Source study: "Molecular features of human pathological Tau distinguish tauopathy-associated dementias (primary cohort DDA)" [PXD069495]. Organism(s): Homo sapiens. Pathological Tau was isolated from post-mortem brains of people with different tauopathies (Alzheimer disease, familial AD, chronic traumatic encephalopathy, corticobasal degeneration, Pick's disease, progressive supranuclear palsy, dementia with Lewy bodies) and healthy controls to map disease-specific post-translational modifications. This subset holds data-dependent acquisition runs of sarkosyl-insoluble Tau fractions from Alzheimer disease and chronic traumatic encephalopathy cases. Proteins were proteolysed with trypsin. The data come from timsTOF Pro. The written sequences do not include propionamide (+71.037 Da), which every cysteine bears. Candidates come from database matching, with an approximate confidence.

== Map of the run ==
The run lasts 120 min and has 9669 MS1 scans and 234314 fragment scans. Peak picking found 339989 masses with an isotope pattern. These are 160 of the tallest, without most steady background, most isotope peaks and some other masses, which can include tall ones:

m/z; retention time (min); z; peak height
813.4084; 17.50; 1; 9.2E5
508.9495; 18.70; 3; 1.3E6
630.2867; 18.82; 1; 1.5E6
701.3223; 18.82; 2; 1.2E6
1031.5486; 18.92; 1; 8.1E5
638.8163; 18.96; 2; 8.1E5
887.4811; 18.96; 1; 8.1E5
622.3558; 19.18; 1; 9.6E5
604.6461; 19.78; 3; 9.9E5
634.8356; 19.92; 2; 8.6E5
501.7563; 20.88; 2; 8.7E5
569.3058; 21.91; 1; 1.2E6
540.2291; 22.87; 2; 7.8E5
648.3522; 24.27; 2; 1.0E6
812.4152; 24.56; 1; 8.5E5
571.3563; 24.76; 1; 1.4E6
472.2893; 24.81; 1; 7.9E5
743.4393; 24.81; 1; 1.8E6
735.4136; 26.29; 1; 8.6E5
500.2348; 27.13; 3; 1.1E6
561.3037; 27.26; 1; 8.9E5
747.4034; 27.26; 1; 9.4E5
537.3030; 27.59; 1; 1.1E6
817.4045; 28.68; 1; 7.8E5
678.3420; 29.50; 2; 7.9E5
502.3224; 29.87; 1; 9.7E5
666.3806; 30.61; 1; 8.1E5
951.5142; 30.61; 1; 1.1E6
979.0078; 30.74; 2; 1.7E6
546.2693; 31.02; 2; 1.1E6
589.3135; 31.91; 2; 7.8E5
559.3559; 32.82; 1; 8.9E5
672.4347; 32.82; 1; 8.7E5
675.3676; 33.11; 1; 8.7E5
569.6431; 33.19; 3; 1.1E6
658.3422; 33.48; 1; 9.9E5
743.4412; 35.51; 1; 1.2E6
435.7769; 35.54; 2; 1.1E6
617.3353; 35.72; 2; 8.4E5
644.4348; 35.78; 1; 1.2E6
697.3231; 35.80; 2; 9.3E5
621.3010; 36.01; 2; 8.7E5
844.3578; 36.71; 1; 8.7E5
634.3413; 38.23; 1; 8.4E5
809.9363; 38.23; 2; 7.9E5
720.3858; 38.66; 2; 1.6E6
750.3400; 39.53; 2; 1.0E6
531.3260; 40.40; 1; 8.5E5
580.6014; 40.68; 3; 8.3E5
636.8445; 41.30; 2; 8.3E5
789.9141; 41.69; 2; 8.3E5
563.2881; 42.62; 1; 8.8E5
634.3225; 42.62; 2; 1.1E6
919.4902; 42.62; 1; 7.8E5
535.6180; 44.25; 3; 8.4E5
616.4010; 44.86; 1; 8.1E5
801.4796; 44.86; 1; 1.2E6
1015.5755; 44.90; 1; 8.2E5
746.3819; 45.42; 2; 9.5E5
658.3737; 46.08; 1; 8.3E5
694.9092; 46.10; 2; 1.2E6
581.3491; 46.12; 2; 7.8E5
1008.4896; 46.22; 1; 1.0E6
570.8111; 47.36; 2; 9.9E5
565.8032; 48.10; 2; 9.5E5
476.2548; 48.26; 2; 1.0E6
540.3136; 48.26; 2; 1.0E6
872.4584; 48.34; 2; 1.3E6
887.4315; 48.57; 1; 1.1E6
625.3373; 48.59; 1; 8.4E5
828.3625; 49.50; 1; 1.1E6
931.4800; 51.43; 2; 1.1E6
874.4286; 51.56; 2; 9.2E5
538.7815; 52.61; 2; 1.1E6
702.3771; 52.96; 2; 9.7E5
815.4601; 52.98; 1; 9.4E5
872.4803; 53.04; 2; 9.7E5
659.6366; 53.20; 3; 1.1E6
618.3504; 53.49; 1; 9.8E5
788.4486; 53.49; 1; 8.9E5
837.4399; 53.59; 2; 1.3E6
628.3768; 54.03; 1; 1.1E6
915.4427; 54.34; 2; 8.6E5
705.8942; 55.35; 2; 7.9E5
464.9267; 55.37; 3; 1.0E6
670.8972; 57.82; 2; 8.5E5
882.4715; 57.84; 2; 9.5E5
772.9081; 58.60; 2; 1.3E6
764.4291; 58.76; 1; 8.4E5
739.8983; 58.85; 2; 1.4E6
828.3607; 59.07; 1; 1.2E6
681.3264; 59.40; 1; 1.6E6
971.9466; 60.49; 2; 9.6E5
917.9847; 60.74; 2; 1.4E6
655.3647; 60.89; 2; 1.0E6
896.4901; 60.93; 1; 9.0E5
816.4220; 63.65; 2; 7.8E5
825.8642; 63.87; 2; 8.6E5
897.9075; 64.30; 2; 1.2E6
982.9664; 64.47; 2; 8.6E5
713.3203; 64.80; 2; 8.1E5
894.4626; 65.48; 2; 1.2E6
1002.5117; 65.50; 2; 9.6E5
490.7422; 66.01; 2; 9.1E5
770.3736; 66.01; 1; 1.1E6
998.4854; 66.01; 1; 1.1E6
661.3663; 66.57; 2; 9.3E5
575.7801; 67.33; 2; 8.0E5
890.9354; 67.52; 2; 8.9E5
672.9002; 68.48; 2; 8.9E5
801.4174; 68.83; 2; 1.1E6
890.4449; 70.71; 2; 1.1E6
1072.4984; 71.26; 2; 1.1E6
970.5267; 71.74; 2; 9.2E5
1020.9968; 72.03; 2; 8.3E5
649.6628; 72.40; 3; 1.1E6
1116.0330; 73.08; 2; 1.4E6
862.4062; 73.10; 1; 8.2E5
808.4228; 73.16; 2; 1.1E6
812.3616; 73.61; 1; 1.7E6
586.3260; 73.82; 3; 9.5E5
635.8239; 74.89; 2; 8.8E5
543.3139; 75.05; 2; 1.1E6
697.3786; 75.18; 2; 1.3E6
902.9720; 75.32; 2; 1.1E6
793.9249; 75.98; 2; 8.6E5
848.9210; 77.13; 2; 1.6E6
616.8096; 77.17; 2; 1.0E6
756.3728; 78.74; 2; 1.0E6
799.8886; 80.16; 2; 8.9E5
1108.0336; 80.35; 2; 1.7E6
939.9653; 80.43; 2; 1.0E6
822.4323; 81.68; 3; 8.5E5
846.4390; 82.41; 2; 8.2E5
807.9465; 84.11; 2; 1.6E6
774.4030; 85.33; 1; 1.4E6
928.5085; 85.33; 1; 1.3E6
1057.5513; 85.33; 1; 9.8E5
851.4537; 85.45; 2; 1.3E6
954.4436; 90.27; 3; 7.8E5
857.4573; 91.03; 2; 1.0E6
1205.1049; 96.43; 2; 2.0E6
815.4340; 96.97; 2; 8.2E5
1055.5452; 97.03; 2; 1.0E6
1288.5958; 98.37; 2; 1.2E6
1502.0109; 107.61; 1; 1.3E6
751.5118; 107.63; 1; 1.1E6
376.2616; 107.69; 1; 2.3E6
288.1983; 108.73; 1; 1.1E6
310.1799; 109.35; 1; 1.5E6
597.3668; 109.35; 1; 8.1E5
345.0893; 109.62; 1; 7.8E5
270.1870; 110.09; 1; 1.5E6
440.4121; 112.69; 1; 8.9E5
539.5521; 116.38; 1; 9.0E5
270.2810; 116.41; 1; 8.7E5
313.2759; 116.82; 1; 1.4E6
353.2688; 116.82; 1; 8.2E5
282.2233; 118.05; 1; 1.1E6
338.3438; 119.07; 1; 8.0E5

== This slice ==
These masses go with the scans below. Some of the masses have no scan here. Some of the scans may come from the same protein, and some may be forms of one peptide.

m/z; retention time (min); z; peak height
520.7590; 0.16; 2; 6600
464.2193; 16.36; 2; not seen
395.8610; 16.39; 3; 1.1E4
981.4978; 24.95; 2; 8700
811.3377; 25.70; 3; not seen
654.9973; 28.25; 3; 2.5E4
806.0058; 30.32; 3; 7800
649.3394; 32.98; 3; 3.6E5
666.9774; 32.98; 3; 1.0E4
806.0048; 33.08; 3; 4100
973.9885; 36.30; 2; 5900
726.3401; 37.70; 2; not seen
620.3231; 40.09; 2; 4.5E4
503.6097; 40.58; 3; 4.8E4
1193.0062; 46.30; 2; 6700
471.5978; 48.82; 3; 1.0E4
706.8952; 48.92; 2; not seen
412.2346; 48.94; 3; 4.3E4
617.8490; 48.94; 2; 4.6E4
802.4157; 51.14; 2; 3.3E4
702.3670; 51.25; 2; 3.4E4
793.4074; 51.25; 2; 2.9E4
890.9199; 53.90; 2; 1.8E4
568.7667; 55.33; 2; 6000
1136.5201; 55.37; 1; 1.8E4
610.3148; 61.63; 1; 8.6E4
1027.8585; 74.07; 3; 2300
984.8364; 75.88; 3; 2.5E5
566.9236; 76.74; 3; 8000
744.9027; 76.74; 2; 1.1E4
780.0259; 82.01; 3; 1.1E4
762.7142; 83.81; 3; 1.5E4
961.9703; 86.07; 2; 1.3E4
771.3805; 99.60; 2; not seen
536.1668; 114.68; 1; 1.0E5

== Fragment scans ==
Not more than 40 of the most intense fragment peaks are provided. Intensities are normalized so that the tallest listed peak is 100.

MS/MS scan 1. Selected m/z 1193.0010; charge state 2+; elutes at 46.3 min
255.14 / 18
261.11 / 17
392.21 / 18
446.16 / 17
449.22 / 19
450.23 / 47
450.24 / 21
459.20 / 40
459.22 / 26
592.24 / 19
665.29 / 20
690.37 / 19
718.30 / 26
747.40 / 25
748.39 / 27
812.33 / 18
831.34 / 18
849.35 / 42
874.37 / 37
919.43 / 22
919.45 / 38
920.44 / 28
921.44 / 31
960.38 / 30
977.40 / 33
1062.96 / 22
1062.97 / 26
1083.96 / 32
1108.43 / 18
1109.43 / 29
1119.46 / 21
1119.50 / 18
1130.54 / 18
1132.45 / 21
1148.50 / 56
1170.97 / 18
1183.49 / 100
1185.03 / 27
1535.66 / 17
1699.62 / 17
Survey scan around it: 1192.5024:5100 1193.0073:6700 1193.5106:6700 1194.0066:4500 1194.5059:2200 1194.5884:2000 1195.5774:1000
Fragment ions: 255.14 y2 | 392.21 y3 | 690.37 y7 | 747.40 y8 | 919.45 y10 | 1148.50 y13 | 1535.66 y16 | 1062.96 y21^2+ | 459.20 b4 | 718.30 b6 | 849.35 b7 | 977.40 b8 | 1108.43 b9 | 831.34 b7-H2O | 960.38 b8-NH3 | 1183.49 precursor-H2O^2+ | 1109.43 b9 13C
Peptide candidates: {"MQAQMQMQMQGGDGDGGALGHHV via the M+1 peak": "90%"}

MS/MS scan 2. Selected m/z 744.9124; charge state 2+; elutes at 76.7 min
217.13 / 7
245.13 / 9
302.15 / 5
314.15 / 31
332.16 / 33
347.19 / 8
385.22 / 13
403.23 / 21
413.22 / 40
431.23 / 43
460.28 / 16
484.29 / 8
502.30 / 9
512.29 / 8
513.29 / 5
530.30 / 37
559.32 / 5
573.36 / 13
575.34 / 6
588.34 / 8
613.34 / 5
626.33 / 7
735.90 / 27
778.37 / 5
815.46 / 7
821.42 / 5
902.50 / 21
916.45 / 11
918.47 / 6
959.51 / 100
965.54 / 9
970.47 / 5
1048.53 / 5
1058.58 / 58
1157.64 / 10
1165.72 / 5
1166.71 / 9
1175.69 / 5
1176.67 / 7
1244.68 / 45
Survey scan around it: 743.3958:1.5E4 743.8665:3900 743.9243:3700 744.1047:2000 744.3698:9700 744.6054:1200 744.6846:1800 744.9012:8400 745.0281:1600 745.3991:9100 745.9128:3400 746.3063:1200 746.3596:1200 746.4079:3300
Fragment ions: 347.19 y3 | 460.28 y4 | 573.36 y5 | 815.46 y7 | 902.50 y8 | 959.51 y9 | 1058.58 y10 | 1157.64 y11 | 1244.68 y12 | 245.13 b2 | 332.16 b3 | 431.23 b4 | 530.30 b5 | 916.45 b9 | 314.15 b3-H2O | 413.22 b4-H2O | 512.29 b5-H2O | 217.13 a2 | 403.23 a4 | 502.30 a5 | 735.90 precursor-H2O^2+
Peptide candidates: {"PFSVVGSNQLIEAK": "99%"}

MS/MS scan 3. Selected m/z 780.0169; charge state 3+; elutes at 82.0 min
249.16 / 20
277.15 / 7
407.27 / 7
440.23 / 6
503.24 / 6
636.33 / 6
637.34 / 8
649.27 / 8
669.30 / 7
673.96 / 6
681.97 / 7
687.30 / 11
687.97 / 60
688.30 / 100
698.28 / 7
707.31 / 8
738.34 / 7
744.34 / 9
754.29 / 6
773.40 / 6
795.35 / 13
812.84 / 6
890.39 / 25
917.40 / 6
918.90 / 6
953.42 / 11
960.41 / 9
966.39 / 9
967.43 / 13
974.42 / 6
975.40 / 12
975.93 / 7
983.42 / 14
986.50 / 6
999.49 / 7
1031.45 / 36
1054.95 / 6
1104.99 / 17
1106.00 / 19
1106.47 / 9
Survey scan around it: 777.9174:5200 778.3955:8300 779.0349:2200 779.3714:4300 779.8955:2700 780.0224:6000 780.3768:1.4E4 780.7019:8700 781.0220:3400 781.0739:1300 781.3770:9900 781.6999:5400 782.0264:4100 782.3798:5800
Fragment ions: 407.27 y3 | 636.33 y5 | 773.40 y6 | 999.49 y8 | 1031.45 y17^2+ | 277.15 b2 | 966.39 b16^2+ | 974.42 y16-NH3^2+ | 249.16 a2
Peptide candidates: {"LYPWGVVEVENPEHNDFLK, carrying an iron(III) ion in place of three protons (+52.911 Da) at an undetermined site": "40%"}

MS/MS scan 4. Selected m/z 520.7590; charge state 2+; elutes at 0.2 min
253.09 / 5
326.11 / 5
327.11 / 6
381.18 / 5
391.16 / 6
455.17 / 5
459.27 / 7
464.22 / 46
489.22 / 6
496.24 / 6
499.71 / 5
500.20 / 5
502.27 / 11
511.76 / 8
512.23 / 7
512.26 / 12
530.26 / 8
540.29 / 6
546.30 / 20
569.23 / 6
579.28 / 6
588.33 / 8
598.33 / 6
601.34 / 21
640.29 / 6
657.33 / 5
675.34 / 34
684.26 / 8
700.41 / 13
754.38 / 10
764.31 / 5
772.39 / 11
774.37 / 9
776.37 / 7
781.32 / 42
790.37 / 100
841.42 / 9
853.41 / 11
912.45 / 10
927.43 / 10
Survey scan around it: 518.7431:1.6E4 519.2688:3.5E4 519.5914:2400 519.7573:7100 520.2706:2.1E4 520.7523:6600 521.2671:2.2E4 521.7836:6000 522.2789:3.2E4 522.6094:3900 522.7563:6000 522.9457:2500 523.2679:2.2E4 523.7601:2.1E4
Fragment ions: 459.27 y4 | 546.30 y5 | 675.34 y6 | 790.37 y7 | 927.43 y8 | 464.22 y8^2+ | 657.33 y6-H2O | 253.09 HD internal
Peptide candidates: {"LHDESGLNR": "99%"}

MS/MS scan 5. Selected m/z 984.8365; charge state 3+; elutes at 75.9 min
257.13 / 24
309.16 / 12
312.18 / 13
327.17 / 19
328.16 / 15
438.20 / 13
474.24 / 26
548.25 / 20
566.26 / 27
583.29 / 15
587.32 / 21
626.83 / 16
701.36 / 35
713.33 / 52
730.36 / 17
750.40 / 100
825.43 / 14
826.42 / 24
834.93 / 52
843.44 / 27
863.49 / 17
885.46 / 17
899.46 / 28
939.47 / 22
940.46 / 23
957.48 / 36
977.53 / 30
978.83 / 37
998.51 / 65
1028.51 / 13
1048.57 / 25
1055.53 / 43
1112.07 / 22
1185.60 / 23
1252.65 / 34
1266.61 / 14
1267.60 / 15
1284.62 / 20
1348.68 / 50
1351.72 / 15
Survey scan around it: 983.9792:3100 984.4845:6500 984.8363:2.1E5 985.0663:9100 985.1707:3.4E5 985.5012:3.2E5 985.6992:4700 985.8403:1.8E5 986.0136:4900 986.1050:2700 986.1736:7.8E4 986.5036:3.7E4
Fragment ions: 312.18 y2 | 750.40 y6 | 863.49 y7 | 977.53 y8 | 1048.57 y9 | 1252.65 y11 | 626.83 y11^2+ | 1351.72 y12 | 834.93 y15^2+ | 885.46 y16^2+ | 998.51 y18^2+ | 1055.53 y19^2+ | 1112.07 y20^2+ | 1185.60 y21^2+ | 1348.68 y24^2+ | 899.46 y24^3+ | 257.13 b2 | 583.29 b5 | 730.36 b6 | 843.44 b7 | 957.48 b8 | 1284.62 b11 | 438.20 b4-NH3 | 566.26 b5-NH3 | 713.33 b6-NH3 | 825.43 b7-H2O | 826.42 b7-NH3 | 939.47 b8-H2O | 940.46 b8-NH3 | 1266.61 b11-H2O | 1267.60 b11-NH3 | 978.83 precursor-H2O^3+ | 309.16 QPT-H2O internal | 327.17 QPT internal | 474.24 PTQF internal | 587.32 PTQFI internal | 701.36 PTQFIN internal
Peptide candidates: {"QQPTQFINPETPGYVGFANLPNQVHR": "99%"}

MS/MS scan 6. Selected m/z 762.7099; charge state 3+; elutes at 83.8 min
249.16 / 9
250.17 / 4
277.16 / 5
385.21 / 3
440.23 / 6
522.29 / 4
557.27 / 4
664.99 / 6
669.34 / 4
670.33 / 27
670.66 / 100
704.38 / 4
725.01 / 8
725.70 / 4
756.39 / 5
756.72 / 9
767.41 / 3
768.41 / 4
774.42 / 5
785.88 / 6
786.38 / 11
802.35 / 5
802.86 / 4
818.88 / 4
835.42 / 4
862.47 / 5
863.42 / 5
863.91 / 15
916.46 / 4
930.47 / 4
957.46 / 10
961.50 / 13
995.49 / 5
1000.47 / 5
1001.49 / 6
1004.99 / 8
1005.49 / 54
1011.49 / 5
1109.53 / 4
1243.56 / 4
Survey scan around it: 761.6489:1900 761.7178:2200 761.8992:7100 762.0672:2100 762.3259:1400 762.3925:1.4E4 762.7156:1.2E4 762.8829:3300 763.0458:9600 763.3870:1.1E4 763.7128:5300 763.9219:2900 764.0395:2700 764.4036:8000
Fragment ions: 522.29 y4 | 1000.47 y8 | 1243.56 y10 | 785.88 y13^2+ | 835.42 y14^2+ | 863.91 y15^2+ | 1005.49 y17^2+ | 670.66 y17^3+ | 725.01 y18^3+ | 277.16 b2 | 249.16 a2 | 756.72 precursor-H2O^3+ | 385.21 GVVE internal | 440.23 PWGV internal | 786.38 y13^2+ 13C
Peptide candidates: {"LYPWGVVEVENPEHN[Deamidated]DFLK": "80%"}

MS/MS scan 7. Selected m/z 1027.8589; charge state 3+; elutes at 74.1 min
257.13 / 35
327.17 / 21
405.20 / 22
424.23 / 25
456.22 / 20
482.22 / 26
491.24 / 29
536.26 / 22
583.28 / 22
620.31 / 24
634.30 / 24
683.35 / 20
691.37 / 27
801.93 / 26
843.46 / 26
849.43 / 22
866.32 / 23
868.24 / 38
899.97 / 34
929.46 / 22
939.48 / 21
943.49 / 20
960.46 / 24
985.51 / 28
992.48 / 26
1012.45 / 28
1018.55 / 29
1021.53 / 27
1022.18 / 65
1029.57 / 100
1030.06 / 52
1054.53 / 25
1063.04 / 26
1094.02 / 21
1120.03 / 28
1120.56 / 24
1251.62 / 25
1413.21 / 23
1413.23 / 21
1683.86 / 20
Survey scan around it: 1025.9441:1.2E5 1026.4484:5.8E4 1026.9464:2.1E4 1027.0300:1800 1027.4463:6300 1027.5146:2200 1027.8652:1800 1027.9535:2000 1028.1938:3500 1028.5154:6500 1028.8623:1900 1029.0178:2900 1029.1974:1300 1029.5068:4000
Fragment ions: 691.37 y12^2+ | 1063.04 y19^2+ | 1413.23 y25^2+ | 257.13 b2 | 583.28 b5 | 1054.53 b9 | 1683.86 y15-NH3 | 939.48 b8-H2O | 1022.18 precursor-NH3^3+ | 327.17 QPT internal | 482.22 PETPG internal
Peptide candidates: {"QQPTQFINPETPGYVGFAN[Deamidated]LPNQVHRK": "20%", "QQPTQFINPETPGYVGFANLPN[Deamidated]QVHRK": "20%"}

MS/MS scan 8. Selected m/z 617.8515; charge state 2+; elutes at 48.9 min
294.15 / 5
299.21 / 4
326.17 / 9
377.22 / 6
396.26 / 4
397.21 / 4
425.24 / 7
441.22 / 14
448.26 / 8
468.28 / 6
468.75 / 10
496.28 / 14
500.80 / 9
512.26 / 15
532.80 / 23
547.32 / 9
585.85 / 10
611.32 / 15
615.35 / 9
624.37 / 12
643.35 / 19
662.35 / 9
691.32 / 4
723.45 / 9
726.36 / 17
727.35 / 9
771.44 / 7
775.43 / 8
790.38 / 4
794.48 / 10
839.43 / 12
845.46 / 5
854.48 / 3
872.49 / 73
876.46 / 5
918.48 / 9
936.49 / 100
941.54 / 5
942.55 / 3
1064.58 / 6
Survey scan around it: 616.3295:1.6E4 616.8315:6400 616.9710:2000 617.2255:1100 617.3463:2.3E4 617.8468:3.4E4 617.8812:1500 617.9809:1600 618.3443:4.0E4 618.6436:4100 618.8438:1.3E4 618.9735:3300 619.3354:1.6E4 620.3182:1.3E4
Fragment ions: 294.15 y2 | 441.22 y3 | 512.26 y4 | 611.32 y5 | 726.36 y6 | 839.43 y7 | 936.49 y8 | 468.75 y8^2+ | 1064.58 y9 | 532.80 y9^2+ | 299.21 b3 | 396.26 b4 | 624.37 b6 | 723.45 b7 | 794.48 b8 | 941.54 b9 | 377.22 y3-CH4SO | 448.26 y4-CH4SO | 547.32 y5-CH4SO | 662.35 y6-CH4SO | 775.43 y7-CH4SO | 872.49 y8-CH4SO | 918.48 y8-H2O | 500.80 y9-CH4SO^2+ | 585.85 precursor-CH4SO^2+ | 326.17 PLD internal | 425.24 PLDV internal | 496.28 PLDVA internal | 643.35 PLDVAF internal
Peptide candidates: {"GLKPLDVAFM[Oxidation]K": "99%"}

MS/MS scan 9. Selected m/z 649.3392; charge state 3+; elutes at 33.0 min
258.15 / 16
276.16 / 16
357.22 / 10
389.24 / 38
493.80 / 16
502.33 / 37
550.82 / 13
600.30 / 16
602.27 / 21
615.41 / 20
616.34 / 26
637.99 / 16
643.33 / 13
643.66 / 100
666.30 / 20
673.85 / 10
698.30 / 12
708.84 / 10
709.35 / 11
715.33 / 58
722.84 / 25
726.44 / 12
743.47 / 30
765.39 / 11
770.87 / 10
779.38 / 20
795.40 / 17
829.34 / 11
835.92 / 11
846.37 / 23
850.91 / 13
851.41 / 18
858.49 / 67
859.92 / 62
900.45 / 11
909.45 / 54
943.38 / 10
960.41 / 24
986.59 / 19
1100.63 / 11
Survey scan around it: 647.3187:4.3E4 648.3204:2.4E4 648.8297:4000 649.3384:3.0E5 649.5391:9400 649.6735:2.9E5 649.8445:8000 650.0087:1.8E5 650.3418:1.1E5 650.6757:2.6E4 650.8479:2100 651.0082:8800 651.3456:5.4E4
Fragment ions: 276.16 y2 | 389.24 y3 | 502.33 y4 | 615.41 y5 | 743.47 y6 | 858.49 y7 | 986.59 y8 | 493.80 y8^2+ | 1100.63 y9 | 550.82 y9^2+ | 616.34 y10^2+ | 673.85 y11^2+ | 795.40 y13^2+ | 859.92 y14^2+ | 909.45 y15^2+ | 357.22 b3 | 600.30 b5 | 715.33 b6 | 846.37 b7 | 960.41 b8 | 602.27 b10^2+ | 666.30 b11^2+ | 722.84 b12^2+ | 779.38 b13^2+ | 835.92 b14^2+ | 900.45 b15^2+ | 258.15 y2-H2O | 726.44 y6-NH3 | 850.91 y14-H2O^2+ | 851.41 y14-NH3^2+ | 698.30 b6-NH3 | 829.34 b7-NH3 | 943.38 b8-NH3 | 770.87 b13-NH3^2+ | 643.33 precursor-H2O^3+ | 643.66 precursor-NH3^3+
Peptide candidates: {"KVENEDMNKDQILLEK": "99%"}

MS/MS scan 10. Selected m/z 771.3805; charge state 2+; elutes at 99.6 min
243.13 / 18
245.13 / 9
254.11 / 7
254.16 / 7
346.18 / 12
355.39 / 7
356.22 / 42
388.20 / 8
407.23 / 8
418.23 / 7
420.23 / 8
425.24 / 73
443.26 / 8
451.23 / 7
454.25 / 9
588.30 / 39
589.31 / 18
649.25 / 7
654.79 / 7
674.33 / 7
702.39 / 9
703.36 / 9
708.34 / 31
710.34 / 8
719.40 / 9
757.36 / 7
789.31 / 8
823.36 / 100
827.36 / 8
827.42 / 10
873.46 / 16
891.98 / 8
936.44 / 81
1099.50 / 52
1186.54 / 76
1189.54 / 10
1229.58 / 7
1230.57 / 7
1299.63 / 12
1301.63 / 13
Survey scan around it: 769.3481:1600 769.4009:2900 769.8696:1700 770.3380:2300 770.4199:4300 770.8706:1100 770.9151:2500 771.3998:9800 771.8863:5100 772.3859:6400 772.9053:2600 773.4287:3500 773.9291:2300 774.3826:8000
Fragment ions: 451.23 y3 | 708.34 y5 | 823.36 y6 | 936.44 y7 | 1099.50 y8 | 1186.54 y9 | 1299.63 y10 | 243.13 b2 | 356.22 b3 | 719.40 b6 | 425.24 b4-H2O | 588.30 b5-H2O
Peptide candidates: {"[Formyl]-TIISYIDEQFER": "85%"}

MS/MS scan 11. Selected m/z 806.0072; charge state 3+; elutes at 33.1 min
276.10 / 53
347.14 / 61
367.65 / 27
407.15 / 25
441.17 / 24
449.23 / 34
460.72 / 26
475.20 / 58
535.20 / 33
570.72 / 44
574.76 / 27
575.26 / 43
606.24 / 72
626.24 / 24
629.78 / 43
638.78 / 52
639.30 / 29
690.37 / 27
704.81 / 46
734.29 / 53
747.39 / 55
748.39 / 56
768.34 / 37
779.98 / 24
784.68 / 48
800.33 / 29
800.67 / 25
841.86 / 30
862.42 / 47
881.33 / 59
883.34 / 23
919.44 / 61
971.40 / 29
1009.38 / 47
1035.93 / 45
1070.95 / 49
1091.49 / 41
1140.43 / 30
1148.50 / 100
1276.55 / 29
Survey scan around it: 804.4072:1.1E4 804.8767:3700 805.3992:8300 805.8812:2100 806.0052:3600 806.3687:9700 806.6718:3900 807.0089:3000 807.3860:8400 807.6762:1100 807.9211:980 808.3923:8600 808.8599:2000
Fragment ions: 449.23 y4 | 690.37 y7 | 747.39 y8 | 862.42 y9 | 919.44 y10 | 1091.49 y12 | 1148.50 y13 | 574.76 y13^2+ | 1276.55 y14 | 638.78 y14^2+ | 768.34 y16^2+ | 841.86 y17^2+ | 971.40 y19^2+ | 1070.95 y21^2+ | 276.10 b2 | 347.14 b3 | 475.20 b4 | 606.24 b5 | 734.29 b6 | 881.33 b7 | 1009.38 b8 | 1140.43 b9 | 629.78 y14-H2O^2+ | 784.68 precursor-CH4SO^3+ | 800.33 precursor-NH3^3+ | 535.20 QMQM[Oxidation] internal
Peptide candidates: {"M[Oxidation]QAQMQM[Oxidation]QMQGGDGDGGALGHHV": "95%"}

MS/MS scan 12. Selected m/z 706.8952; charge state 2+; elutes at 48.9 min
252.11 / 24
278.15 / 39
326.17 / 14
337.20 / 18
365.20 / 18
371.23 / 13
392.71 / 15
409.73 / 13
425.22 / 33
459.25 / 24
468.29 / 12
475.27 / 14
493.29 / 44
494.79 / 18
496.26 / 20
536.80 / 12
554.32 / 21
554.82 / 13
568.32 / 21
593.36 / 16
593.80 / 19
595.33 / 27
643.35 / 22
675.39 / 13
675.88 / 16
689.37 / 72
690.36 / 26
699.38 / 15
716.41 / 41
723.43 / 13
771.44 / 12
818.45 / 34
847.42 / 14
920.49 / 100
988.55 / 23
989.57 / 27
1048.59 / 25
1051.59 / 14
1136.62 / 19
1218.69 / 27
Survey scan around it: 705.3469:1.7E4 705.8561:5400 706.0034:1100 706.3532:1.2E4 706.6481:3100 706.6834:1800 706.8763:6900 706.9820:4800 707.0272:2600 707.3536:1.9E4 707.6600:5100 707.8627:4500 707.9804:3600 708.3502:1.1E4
Fragment ions: 278.15 y2 | 425.22 y3 | 496.26 y4 | 595.33 y5 | 920.49 y8 | 1048.59 y9 | 1218.69 y11 | 252.11 b3 | 365.20 b4 | 493.29 b5 | 818.45 b8 | 409.73 b8^2+ | 459.25 b9^2+ | 988.55 b10 | 494.79 b10^2+ | 568.32 b11^2+ | 475.27 b5-H2O | 337.20 a4 | 326.17 PLD internal | 643.35 PLDVAF internal
Peptide candidates: {"GHGLKPLDVAFMK": "99%"}

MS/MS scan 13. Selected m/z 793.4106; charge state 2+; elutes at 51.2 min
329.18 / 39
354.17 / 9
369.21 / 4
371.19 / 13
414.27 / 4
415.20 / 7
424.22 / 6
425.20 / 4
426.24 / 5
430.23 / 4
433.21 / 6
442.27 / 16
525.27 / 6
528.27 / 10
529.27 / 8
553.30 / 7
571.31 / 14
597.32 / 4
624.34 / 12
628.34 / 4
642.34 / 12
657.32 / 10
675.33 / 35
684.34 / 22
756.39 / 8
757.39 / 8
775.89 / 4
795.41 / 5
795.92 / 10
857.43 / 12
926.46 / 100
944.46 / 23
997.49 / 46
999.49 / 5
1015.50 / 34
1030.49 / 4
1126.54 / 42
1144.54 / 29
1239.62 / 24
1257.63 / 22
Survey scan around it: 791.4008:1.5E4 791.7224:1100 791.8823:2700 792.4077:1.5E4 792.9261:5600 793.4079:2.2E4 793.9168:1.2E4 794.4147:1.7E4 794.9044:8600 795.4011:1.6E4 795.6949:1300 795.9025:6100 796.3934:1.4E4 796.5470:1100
Fragment ions: -
Peptide candidates: no peptide assigned

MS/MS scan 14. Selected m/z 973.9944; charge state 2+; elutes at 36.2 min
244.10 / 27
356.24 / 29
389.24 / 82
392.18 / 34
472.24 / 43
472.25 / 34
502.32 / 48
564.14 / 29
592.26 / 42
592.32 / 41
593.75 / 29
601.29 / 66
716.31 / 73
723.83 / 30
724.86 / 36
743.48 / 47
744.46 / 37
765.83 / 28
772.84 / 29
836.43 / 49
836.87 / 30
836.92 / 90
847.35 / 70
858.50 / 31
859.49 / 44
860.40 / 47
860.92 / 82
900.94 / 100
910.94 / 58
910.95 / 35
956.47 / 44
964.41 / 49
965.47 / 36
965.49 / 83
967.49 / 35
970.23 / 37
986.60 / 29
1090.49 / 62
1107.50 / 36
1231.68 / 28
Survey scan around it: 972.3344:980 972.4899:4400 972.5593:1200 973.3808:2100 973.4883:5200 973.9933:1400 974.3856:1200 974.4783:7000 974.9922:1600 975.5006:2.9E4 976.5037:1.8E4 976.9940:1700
Relative to scan 9, the neutral mass is about 0.98 Da heavier. Shared peaks include that scan's y3, y4, y7 and y8. Shifted by that mass, divided by the ion's charge: that scan's b5 to 601.29, b6 to 716.31, b7 to 847.35, b14^2+ to 836.43, b15^2+ to 900.94.
Fragment ions: 389.24 y3 | 502.32 y4 | 858.50 y7 | 986.60 y8 | 1231.68 y10 | 860.40 y14^2+ | 472.24 b4 | 601.29 b5 | 716.31 b6 | 847.35 b7 | 836.43 b14^2+ | 900.94 b15^2+ | 593.75 b10-H2O^2+ | 965.49 precursor-NH3^2+
Peptide candidates: {"KVEN[Deamidated]EDMNKDQILLEK": "95%"}

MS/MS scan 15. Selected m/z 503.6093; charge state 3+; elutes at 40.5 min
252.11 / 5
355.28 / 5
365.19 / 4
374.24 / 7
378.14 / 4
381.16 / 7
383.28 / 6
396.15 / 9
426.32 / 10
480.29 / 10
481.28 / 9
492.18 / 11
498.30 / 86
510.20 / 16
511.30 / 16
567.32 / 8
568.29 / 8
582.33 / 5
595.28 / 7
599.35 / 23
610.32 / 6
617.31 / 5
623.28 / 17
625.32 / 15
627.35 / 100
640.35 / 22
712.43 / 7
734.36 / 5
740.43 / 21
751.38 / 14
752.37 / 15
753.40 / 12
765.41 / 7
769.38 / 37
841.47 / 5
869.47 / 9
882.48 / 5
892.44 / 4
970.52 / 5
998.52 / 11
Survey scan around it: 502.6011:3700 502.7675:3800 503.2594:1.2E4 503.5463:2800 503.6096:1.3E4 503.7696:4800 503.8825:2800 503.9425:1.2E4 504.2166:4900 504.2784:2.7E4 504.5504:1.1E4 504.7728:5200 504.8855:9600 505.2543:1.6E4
Fragment ions: 374.24 y3 | 511.30 y4 | 640.35 y5 | 769.38 y6 | 882.48 y7 | 383.28 b3 | 498.30 b4 | 627.35 b5 | 740.43 b6 | 869.47 b7 | 998.52 b8 | 568.29 b9^2+ | 625.32 b10^2+ | 751.38 y6-H2O | 752.37 y6-NH3 | 480.29 b4-H2O | 481.28 b4-NH3 | 610.32 b5-NH3 | 355.28 a3 | 599.35 a5 | 712.43 a6 | 970.52 a8 | 252.11 HN internal | 365.19 HNI internal | 378.14 EEH-H2O internal | 381.16 EHN internal | 396.15 EEH internal | 510.20 EEHN internal
Peptide candidates: {"RILDEIEEHNIK": "99%"}

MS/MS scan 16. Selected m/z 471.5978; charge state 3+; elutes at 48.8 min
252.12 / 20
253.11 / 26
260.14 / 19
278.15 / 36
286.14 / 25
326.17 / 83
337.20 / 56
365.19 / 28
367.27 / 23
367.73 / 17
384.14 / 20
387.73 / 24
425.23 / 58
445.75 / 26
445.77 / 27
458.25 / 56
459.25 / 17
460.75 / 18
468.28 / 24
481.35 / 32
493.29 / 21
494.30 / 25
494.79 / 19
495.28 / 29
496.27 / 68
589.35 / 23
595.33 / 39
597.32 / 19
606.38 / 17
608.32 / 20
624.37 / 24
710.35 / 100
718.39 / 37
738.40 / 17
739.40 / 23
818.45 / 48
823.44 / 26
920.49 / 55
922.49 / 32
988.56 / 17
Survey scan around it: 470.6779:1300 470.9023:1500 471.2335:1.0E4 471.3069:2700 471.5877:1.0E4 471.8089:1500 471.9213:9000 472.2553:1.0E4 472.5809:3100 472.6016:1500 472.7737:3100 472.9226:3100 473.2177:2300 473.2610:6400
The same neutral mass as scan 12, at another charge and at about the same time. Recurring here: scan 12's b4, b5, b8, b10, b10^2+, y2, y5 and y8.
Fragment ions: 278.15 y2 | 595.33 y5 | 710.35 y6 | 823.44 y7 | 920.49 y8 | 460.75 y8^2+ | 365.19 b4 | 493.29 b5 | 818.45 b8 | 988.56 b10 | 494.79 b10^2+ | 260.14 y2-H2O | 337.20 a4 | 326.17 PLD internal
Peptide candidates: {"GHGLKPLDVAFMK": "99%"}

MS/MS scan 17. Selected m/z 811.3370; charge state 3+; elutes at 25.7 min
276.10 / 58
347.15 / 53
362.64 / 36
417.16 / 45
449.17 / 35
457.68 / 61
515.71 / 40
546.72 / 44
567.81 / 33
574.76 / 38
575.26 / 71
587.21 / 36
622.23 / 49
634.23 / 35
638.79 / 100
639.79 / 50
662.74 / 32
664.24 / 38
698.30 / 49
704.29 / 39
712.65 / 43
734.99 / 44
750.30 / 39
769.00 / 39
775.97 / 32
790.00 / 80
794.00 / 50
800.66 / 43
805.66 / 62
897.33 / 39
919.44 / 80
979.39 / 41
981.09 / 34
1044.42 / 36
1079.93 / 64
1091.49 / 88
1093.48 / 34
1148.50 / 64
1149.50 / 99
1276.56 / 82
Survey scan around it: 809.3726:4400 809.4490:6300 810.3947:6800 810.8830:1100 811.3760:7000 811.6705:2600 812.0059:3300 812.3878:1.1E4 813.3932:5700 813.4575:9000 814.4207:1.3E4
Fragment ions: 919.44 y10 | 1091.49 y12 | 1148.50 y13 | 574.76 y13^2+ | 1276.56 y14 | 638.79 y14^2+ | 704.29 y15^2+ | 979.39 y19^2+ | 276.10 b2 | 897.33 b7 | 805.66 precursor-NH3^3+
Peptide candidates: {"M[Oxidation]QAQMQM[Dioxidation]QMQGGDGDGGALGHHV": "20%", "M[Oxidation]QAQM[Dioxidation]QMQMQGGDGDGGALGHHV": "15%"}

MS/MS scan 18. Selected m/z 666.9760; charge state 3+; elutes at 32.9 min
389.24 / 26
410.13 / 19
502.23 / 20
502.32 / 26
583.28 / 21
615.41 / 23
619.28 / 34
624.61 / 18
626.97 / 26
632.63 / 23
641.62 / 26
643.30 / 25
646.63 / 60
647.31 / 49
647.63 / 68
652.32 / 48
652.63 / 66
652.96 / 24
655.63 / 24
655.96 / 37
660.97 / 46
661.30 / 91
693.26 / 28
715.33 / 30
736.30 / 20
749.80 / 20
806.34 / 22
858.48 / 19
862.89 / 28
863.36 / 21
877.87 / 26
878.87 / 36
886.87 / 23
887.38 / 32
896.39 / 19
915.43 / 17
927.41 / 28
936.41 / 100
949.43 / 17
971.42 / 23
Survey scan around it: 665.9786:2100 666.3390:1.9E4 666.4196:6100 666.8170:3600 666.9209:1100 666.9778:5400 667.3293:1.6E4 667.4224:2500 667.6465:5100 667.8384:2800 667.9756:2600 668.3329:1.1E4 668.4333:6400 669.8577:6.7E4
Fragment ions: 389.24 y3 | 502.32 y4 | 615.41 y5 | 858.48 y7 | 877.87 y14-NH3^2+ | 927.41 y15-NH3^2+ | 583.28 b5-NH3 | 660.97 precursor-H2O^3+ | 661.30 precursor-NH3^3+
Peptide candidates: {"KVENEDMNKDQILLEK and an iron(III) ion in place of three protons (+52.911 Da), position not fixed by the fragments": "40%"}

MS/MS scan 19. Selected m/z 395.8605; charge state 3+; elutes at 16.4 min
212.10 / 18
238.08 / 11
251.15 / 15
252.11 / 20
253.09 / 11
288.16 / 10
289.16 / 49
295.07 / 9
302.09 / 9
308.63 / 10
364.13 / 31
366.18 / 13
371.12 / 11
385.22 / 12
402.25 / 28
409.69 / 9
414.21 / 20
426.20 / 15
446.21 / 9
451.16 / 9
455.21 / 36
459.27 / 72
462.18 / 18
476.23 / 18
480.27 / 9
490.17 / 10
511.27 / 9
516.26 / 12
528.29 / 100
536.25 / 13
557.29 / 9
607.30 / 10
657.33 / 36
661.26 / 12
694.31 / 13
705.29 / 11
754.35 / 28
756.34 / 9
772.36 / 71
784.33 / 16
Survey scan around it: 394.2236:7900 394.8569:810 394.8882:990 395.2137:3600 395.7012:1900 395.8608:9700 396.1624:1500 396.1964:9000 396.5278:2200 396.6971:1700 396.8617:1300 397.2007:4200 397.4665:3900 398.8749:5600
Fragment ions: 289.16 y2 | 402.25 y3 | 459.27 y4 | 528.29 y5 | 657.33 y6 | 772.36 y7 | 455.21 y8^2+ | 414.21 b3 | 784.33 b7 | 385.22 y3-NH3 | 754.35 y7-H2O | 446.21 y8-H2O^2+ | 371.12 DES[Dehydrated]G internal | 451.16 HDES[Dehydrated] internal
Peptide candidates: {"YLHDES[Dehydrated]GLNR": "90%"}

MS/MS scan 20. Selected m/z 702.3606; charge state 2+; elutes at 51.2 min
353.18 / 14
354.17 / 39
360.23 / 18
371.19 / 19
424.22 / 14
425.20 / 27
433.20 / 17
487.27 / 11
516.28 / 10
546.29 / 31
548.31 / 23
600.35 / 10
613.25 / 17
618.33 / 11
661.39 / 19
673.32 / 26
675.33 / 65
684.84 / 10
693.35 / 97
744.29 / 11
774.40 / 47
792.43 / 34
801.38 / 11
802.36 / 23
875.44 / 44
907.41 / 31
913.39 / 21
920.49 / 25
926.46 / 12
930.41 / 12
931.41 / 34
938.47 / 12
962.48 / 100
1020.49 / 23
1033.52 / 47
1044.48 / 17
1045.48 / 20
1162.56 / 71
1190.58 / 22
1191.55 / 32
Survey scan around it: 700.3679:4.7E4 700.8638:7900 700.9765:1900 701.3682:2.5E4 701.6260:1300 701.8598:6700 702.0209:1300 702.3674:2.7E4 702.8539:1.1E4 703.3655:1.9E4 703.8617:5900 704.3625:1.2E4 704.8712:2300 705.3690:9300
Fragment ions: 433.20 y3 | 546.29 y4 | 675.33 y5 | 774.40 y6 | 875.44 y7 | 962.48 y8 | 1033.52 y9 | 1162.56 y10 | 371.19 b3 | 353.18 b3-H2O | 354.17 b3-NH3 | 424.22 b4-H2O | 425.20 b4-NH3 | 693.35 precursor-H2O^2+
Peptide candidates: {"QIEASTVEIEER": "99%"}

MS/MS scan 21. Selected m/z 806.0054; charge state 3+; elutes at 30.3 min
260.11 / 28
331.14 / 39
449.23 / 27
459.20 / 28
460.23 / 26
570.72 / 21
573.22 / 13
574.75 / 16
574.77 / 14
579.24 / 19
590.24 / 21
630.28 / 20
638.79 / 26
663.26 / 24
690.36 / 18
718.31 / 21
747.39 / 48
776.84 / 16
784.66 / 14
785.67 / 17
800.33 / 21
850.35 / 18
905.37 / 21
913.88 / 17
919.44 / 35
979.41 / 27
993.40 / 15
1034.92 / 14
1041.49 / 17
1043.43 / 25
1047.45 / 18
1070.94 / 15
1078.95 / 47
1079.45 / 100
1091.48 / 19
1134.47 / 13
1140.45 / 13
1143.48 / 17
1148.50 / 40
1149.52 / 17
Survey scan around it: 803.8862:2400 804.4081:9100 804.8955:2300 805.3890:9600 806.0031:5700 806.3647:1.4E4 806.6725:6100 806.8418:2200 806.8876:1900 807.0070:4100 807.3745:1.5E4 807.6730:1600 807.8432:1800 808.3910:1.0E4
The same precursor as scan 11, but 3 min earlier. A modification may sit on another residue here, which would move the fragments between the two sites. Shared peaks include scan 11's y4, y7, y8, y10, y12, y13, y13^2+ and y14^2+.
Fragment ions: 449.23 y4 | 690.36 y7 | 747.39 y8 | 919.44 y10 | 460.23 y10^2+ | 1091.48 y12 | 1148.50 y13 | 574.77 y13^2+ | 638.79 y14^2+ | 913.88 y18^2+ | 979.41 y19^2+ | 1043.43 y20^2+ | 1078.95 y21^2+ | 260.11 b2 | 331.14 b3 | 459.20 b4 | 590.24 b5 | 718.31 b6 | 993.40 b8 | 1140.45 b9 | 630.28 y14-NH3^2+ | 905.37 y18-NH3^2+ | 1034.92 y20-NH3^2+ | 1134.47 y22-NH3^2+ | 573.22 b5-NH3 | 784.66 precursor-CH4SO^3+ | 800.33 precursor-NH3^3+ | 1079.45 y21^2+ 13C
Peptide candidates: {"MQAQMQM[Oxidation]QM[Oxidation]QGGDGDGGALGHHV": "99%"}

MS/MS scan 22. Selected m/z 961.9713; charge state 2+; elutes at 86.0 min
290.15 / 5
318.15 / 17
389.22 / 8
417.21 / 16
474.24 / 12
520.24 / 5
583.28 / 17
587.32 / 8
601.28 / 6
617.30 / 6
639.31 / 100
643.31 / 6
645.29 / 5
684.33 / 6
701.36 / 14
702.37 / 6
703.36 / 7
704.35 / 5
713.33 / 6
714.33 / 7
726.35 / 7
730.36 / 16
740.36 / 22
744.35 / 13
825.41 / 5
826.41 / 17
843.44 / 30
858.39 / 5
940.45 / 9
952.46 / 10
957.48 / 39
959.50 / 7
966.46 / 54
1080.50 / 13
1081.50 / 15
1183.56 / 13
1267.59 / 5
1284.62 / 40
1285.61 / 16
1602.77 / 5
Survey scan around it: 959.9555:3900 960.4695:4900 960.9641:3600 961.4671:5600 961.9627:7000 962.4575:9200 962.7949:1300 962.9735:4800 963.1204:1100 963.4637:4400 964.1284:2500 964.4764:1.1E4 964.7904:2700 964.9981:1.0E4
Against scan 5, the neutral mass is about 1029.56 Da lighter. The peaks in common include scan 5's b5, b6, b7, b8 and b11.
Fragment ions: 639.31 y6 | 740.36 y7 | 966.46 y9 | 1080.50 y10 | 583.28 b5 | 730.36 b6 | 843.44 b7 | 957.48 b8 | 1183.56 b10 | 1284.62 b11 | 713.33 b6-NH3 | 826.41 b7-NH3 | 940.45 b8-NH3 | 1267.59 b11-NH3 | 318.15 PGY internal | 389.22 QFI internal | 417.21 PGYV internal | 474.24 PTQF internal | 587.32 PTQFI internal | 645.29 PETPGY internal | 701.36 PTQFIN internal | 1081.50 y10 13C
Peptide candidates: {"QQPTQFINPETPGYVGF": "90%"}

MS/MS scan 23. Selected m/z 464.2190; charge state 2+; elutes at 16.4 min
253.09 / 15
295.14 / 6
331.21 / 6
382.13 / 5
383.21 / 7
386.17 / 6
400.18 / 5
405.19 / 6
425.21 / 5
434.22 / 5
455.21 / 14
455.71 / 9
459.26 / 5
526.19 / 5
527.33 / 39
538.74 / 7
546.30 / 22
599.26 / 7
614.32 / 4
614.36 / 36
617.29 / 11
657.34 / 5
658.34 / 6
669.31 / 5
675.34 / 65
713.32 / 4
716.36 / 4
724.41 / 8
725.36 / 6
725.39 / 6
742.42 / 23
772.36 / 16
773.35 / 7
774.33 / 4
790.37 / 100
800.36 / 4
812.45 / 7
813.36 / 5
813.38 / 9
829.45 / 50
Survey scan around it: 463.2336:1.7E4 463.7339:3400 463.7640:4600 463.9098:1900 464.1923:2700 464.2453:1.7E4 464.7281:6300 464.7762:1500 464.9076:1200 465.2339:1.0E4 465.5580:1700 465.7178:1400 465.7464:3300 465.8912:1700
Relative to scan 4, this peptide measures about 113.08 Da lighter. Shared peaks include scan 4's y4, y5, y6 and y7.
Fragment ions: 459.26 y4 | 546.30 y5 | 675.34 y6 | 790.37 y7 | 253.09 b2 | 382.13 b3 | 526.19 b5 | 657.34 y6-H2O | 772.36 y7-H2O | 773.35 y7-NH3 | 455.21 precursor-H2O^2+ | 455.71 precursor-NH3^2+
Peptide candidates: {"HDESGLNR": "99%"}

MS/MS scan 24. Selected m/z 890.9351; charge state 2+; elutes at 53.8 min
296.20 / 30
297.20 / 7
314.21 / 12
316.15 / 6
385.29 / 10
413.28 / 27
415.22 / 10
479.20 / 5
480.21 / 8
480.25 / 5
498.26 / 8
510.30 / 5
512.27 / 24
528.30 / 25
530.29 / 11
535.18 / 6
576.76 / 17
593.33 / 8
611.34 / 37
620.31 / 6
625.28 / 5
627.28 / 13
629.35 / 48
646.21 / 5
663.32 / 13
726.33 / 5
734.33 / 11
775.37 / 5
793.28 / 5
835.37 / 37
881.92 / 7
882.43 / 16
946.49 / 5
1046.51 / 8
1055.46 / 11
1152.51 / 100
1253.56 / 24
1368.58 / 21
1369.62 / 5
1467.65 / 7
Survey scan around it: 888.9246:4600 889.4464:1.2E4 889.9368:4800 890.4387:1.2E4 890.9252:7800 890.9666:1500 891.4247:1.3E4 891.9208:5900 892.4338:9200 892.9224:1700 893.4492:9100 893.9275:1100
Fragment ions: -
Peptide candidates: not identified

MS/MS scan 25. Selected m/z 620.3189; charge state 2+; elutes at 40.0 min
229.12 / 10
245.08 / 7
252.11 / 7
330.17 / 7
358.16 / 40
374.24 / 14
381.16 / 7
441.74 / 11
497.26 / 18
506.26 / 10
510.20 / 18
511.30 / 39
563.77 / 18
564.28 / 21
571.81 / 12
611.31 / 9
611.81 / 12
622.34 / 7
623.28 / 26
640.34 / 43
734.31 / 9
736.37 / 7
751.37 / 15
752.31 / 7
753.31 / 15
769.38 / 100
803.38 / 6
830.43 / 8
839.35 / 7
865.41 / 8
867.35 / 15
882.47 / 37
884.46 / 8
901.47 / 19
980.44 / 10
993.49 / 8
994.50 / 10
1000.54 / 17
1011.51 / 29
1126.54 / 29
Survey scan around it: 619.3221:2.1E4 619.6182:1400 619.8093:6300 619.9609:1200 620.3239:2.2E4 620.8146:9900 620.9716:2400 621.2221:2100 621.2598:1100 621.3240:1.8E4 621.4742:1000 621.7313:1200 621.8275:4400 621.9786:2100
Relative to scan 15, this peptide measures about 269.18 Da lighter. Recurring here: scan 15's y3, y4, y5, y6 and y7. Moved by the same mass: scan 15's b4 to 229.12 (b2 here), b5 to 358.16 (b3 here).
Fragment ions: 374.24 y3 | 511.30 y4 | 640.34 y5 | 769.38 y6 | 882.47 y7 | 441.74 y7^2+ | 1011.51 y8 | 506.26 y8^2+ | 1126.54 y9 | 563.77 y9^2+ | 229.12 b2 | 358.16 b3 | 980.44 b8 | 622.34 y5-H2O | 751.37 y6-H2O | 993.49 y8-H2O | 994.50 y8-NH3 | 497.26 y8-H2O^2+ | 330.17 a3 | 611.31 precursor-H2O^2+ | 510.20 EEHN internal | 564.28 y9^2+ 13C | 611.81 precursor-H2O^2+ 13C
Peptide candidates: {"LDEIEEHNIK": "99%"}

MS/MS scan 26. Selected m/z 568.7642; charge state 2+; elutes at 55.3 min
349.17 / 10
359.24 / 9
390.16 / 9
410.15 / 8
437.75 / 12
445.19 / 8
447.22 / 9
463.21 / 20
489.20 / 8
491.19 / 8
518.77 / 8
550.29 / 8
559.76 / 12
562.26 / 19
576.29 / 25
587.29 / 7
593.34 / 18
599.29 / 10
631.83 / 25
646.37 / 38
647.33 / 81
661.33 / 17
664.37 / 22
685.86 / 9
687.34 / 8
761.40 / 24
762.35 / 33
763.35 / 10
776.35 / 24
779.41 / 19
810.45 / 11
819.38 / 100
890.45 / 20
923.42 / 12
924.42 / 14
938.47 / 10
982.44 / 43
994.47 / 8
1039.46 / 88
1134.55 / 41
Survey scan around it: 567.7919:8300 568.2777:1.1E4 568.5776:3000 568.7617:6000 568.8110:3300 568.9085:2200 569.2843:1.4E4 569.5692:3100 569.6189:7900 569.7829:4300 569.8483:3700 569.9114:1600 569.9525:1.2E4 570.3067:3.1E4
Fragment ions: 349.17 y2 | 463.21 y3 | 576.29 y4 | 647.33 y5 | 762.35 y6 | 819.38 y7 | 982.44 y8 | 1039.46 y9 | 445.19 y3-H2O | 559.76 precursor-H2O^2+
Peptide candidates: {"PGYGDAINCR": "99%"}

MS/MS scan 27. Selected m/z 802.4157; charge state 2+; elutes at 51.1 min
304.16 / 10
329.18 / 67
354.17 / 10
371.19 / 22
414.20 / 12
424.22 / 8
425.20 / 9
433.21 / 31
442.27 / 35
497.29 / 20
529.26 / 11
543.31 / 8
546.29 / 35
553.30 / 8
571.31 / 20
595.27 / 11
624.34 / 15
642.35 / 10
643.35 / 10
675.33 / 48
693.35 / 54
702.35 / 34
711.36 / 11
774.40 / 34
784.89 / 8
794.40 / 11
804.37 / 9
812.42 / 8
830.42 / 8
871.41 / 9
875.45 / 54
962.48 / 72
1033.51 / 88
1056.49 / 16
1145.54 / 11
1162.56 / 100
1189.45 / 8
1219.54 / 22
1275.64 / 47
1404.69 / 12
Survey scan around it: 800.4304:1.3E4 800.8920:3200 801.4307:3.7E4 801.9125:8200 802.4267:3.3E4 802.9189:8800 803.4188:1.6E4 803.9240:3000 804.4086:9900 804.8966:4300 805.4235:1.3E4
Compared with scan 20, the neutral mass is about 200.11 Da heavier. Shared peaks include that scan's y3, y4, y5, y6, y7, y8, y9 and y10. Shifted by that mass: that scan's b3 to 571.31 (b5 here).
Fragment ions: 304.16 y2 | 433.21 y3 | 546.29 y4 | 675.33 y5 | 774.40 y6 | 875.45 y7 | 962.48 y8 | 1033.51 y9 | 1162.56 y10 | 1275.64 y11 | 702.35 y12^2+ | 329.18 b3 | 442.27 b4 | 571.31 b5 | 642.35 b6 | 830.42 b8 | 529.26 y4-NH3 | 1145.54 y10-NH3 | 693.35 y12-H2O^2+ | 553.30 b5-H2O | 624.34 b6-H2O | 711.36 b7-H2O | 812.42 b8-H2O | 543.31 a5 | 371.19 QIE internal
Peptide candidates: {"TVQIEASTVEIEER": "99%"}

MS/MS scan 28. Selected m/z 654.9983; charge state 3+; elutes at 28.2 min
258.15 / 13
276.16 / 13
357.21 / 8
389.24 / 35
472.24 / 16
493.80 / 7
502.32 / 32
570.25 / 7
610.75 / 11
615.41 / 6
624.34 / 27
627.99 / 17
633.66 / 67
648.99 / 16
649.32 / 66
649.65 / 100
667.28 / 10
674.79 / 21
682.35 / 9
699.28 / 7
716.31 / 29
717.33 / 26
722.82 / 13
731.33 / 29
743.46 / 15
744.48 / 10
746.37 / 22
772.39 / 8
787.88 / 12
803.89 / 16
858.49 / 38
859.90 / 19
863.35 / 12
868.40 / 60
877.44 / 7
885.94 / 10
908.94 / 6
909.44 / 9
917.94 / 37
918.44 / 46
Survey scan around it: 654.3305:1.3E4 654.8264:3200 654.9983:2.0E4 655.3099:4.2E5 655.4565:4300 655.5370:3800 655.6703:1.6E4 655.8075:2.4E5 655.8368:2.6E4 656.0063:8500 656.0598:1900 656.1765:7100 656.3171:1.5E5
Relative to scan 14, the neutral mass is about 16.00 Da heavier. The peaks in common include that scan's b4, b6, y3, y4 and y7. Moved by the same mass, divided by the ion's charge: scan 14's b7 to 863.35, b15^2+ to 908.94, y14^2+ to 868.40.
Fragment ions: 276.16 y2 | 389.24 y3 | 502.32 y4 | 615.41 y5 | 743.46 y6 | 858.49 y7 | 493.80 y8^2+ | 624.34 y10^2+ | 746.37 y12^2+ | 803.89 y13^2+ | 868.40 y14^2+ | 917.94 y15^2+ | 357.21 b3 | 472.24 b4 | 716.31 b6 | 863.35 b7 | 610.75 b10^2+ | 674.79 b11^2+ | 731.33 b12^2+ | 787.88 b13^2+ | 908.94 b15^2+ | 258.15 y2-H2O | 859.90 y14-NH3^2+ | 885.94 y15-CH4SO^2+ | 909.44 y15-NH3^2+ | 699.28 b6-NH3 | 722.82 b12-NH3^2+ | 633.66 precursor-CH4SO^3+ | 648.99 precursor-H2O^3+ | 649.32 precursor-NH3^3+ | 649.65 precursor-NH3^3+ 13C | 918.44 y15^2+ 13C
Peptide candidates: {"KVEN[Deamidated]EDM[Oxidation]NKDQILLEK": "99%"}

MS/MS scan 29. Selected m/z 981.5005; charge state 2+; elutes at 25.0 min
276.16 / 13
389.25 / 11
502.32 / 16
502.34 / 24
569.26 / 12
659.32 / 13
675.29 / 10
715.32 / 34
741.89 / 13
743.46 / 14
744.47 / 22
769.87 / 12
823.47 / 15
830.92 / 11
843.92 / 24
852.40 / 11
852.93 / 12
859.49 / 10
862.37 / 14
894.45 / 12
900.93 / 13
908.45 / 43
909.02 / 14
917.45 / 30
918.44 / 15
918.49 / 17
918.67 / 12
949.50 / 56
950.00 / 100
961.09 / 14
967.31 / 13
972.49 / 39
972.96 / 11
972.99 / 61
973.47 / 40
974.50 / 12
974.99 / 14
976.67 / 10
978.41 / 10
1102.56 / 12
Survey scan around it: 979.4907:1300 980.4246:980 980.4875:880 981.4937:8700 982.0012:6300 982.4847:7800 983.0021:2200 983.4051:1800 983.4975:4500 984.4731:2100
Compared with scan 28, the neutral mass is about 0.99 Da lighter. Recurring here: scan 28's y4 and y6. Moved by the same mass, divided by the ion's charge: that scan's b6 to 715.32, b7 to 862.37, b15^2+ to 908.45, y15^2+ to 917.45.
Fragment ions: 502.32 y4 | 743.46 y6 | 917.45 y15^2+ | 715.32 b6 | 862.37 b7 | 843.92 b14^2+ | 908.45 b15^2+ | 949.50 precursor-CH4SO^2+ | 972.49 precursor-H2O^2+ | 972.99 precursor-NH3^2+ | 950.00 precursor-CH4SO^2+ 13C
Peptide candidates: {"KVENEDM[Oxidation]NKDQILLEK": "90%"}

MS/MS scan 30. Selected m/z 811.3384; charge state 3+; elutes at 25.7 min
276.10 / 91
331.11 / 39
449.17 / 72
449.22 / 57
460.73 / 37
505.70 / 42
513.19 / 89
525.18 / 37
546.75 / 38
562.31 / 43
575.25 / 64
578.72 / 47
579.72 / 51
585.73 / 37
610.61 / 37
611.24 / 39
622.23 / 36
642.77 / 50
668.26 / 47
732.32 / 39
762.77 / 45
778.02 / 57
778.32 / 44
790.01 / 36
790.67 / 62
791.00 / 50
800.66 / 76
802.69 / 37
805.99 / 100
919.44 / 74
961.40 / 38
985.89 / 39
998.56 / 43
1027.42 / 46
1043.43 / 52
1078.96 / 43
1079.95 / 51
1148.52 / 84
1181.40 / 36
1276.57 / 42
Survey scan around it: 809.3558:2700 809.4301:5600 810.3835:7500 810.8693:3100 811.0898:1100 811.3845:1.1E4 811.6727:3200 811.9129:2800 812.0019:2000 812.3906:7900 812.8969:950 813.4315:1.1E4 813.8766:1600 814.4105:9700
Fragment ions: 449.22 y4 | 562.31 y5 | 919.44 y10 | 1148.52 y13 | 1276.57 y14 | 622.23 b5
Peptide candidates: {"MQAQM[Dioxidation]QM[Oxidation]QMQGGDGDGGALGHHV": "20%", "M[Dioxidation]QAQMQM[Oxidation]QMQGGDGDGGALGHHV": "10%"}

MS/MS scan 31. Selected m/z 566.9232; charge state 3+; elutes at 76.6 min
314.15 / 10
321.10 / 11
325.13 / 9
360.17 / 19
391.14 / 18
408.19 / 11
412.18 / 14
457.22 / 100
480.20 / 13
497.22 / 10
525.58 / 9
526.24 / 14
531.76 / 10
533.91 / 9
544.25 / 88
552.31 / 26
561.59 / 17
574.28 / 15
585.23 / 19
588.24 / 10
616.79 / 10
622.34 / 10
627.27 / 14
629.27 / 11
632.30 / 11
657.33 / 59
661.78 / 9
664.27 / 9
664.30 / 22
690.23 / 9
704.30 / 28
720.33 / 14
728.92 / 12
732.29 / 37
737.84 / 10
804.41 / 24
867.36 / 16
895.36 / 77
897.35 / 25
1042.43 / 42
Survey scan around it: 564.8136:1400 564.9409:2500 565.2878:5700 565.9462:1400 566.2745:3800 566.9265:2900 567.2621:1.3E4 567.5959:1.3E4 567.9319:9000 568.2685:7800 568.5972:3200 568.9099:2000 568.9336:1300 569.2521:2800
Fragment ions: 360.17 y3 | 457.22 y4 | 544.25 y5 | 657.33 y6 | 804.41 y7 | 585.23 b4 | 732.29 b5 | 895.36 b6 | 1042.43 b7 | 526.24 y5-H2O | 704.30 a5 | 867.36 a6
Peptide candidates: {"VHCCFYFISPFGH": "99%"}

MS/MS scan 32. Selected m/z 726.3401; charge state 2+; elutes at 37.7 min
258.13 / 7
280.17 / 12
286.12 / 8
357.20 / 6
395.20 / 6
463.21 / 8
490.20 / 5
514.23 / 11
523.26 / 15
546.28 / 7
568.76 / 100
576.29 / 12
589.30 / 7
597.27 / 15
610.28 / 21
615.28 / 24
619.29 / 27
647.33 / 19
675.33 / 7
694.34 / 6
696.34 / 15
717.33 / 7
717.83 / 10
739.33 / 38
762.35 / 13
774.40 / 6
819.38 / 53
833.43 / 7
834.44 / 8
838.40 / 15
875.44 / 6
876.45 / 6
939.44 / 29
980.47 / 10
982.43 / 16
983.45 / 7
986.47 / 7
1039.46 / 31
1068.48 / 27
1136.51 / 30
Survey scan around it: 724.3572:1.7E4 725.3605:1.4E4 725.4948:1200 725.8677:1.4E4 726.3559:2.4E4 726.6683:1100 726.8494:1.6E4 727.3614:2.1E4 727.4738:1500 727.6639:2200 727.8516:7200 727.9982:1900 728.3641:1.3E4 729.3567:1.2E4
Against scan 26, this peptide measures about 315.15 Da heavier. Shared peaks include that scan's y3, y4, y5, y6, y7, y8 and y9.
Fragment ions: 463.21 y3 | 576.29 y4 | 647.33 y5 | 762.35 y6 | 819.38 y7 | 982.43 y8 | 1039.46 y9 | 1136.51 y10 | 568.76 y10^2+ | 619.29 y11^2+ | 610.28 y11-H2O^2+ | 615.28 b6-H2O | 717.33 precursor-H2O^2+ | 490.20 PGYGD internal | 717.83 precursor-H2O^2+ 13C
Peptide candidates: {"VDTPGYGDAINCR": "99%"}

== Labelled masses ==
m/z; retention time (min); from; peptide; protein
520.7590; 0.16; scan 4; LHDESGLNR; SEPTIN2
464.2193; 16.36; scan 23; HDESGLNR; SEPTIN2
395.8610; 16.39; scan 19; YLHDES[Dehydrated]GLNR; SEPTIN2
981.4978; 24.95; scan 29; KVENEDM[Oxidation]NKDQILLEK; SEPTIN2
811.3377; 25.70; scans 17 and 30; M[Oxidation]QAQMQM[Dioxidation]QMQGGDGDGGALGHHV (only a guess); SEPTIN2, if the peptide is right
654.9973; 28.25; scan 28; KVEN[Deamidated]EDM[Oxidation]NKDQILLEK; SEPTIN2
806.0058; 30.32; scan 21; MQAQMQM[Oxidation]QM[Oxidation]QGGDGDGGALGHHV; SEPTIN2
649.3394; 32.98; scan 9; KVENEDMNKDQILLEK; SEPTIN2
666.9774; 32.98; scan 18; KVENEDMNKDQILLEK plus an iron(III) ion in place of three protons (+52.911 Da), site not determined (only a guess); SEPTIN2, if the peptide is right
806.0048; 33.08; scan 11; M[Oxidation]QAQMQM[Oxidation]QMQGGDGDGGALGHHV; SEPTIN2
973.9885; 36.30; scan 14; KVEN[Deamidated]EDMNKDQILLEK; SEPTIN2
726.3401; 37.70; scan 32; VDTPGYGDAINCR; SEPTIN2
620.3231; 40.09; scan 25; LDEIEEHNIK; SEPTIN2
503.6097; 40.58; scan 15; RILDEIEEHNIK; SEPTIN2
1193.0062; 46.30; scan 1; MQAQMQMQMQGGDGDGGALGHHV via the M+1 peak; SEPTIN2
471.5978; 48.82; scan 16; GHGLKPLDVAFMK; SEPTIN2
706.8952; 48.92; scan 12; GHGLKPLDVAFMK; SEPTIN2
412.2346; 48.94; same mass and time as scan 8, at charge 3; GLKPLDVAFM[Oxidation]K; SEPTIN2
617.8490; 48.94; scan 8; GLKPLDVAFM[Oxidation]K; SEPTIN2
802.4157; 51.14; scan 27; TVQIEASTVEIEER; SEPTIN2
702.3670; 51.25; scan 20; QIEASTVEIEER; SEPTIN2
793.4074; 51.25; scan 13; no label; -
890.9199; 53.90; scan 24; no label; -
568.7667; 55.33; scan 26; PGYGDAINCR; SEPTIN2
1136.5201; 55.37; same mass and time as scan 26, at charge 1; PGYGDAINCR; SEPTIN2
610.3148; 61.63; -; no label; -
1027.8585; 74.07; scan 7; QQPTQFINPETPGYVGFAN[Deamidated]LPNQVHRK (only a guess); SEPTIN2, if the peptide is right
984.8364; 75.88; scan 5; QQPTQFINPETPGYVGFANLPNQVHR; SEPTIN2
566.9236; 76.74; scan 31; VHCCFYFISPFGH; SEPTIN2
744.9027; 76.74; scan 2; PFSVVGSNQLIEAK; SEPTIN2
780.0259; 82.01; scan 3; LYPWGVVEVENPEHNDFLK with an iron(III) ion in place of three protons (+52.911 Da) (unlocalised) (only a guess); SEPTIN2, if the peptide is right
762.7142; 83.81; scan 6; LYPWGVVEVENPEHN[Deamidated]DFLK (uncertain); SEPTIN2, if the peptide is right
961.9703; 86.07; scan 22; QQPTQFINPETPGYVGF; SEPTIN2
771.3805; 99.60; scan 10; [Formyl]-TIISYIDEQFER; SEPTIN2
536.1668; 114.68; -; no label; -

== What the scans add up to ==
- Scans 1, 2, 4, 5, 8, 9, 10, 11, 12, 14, 15, 16, 19, 20, 21, 22, 23, 25, 26, 27, 28, 29, 31 and 32: 18 peptides of Septin-2 (SEPTIN2, Q15019). These scans cover residues 4-29, 78-91, 100-112, 117-138, 146-169, 198-209, 236-249, 310-325 and 339-361 of its 361 residues. Scans 3, 6, 7, 17, 18 and 30 may belong here too.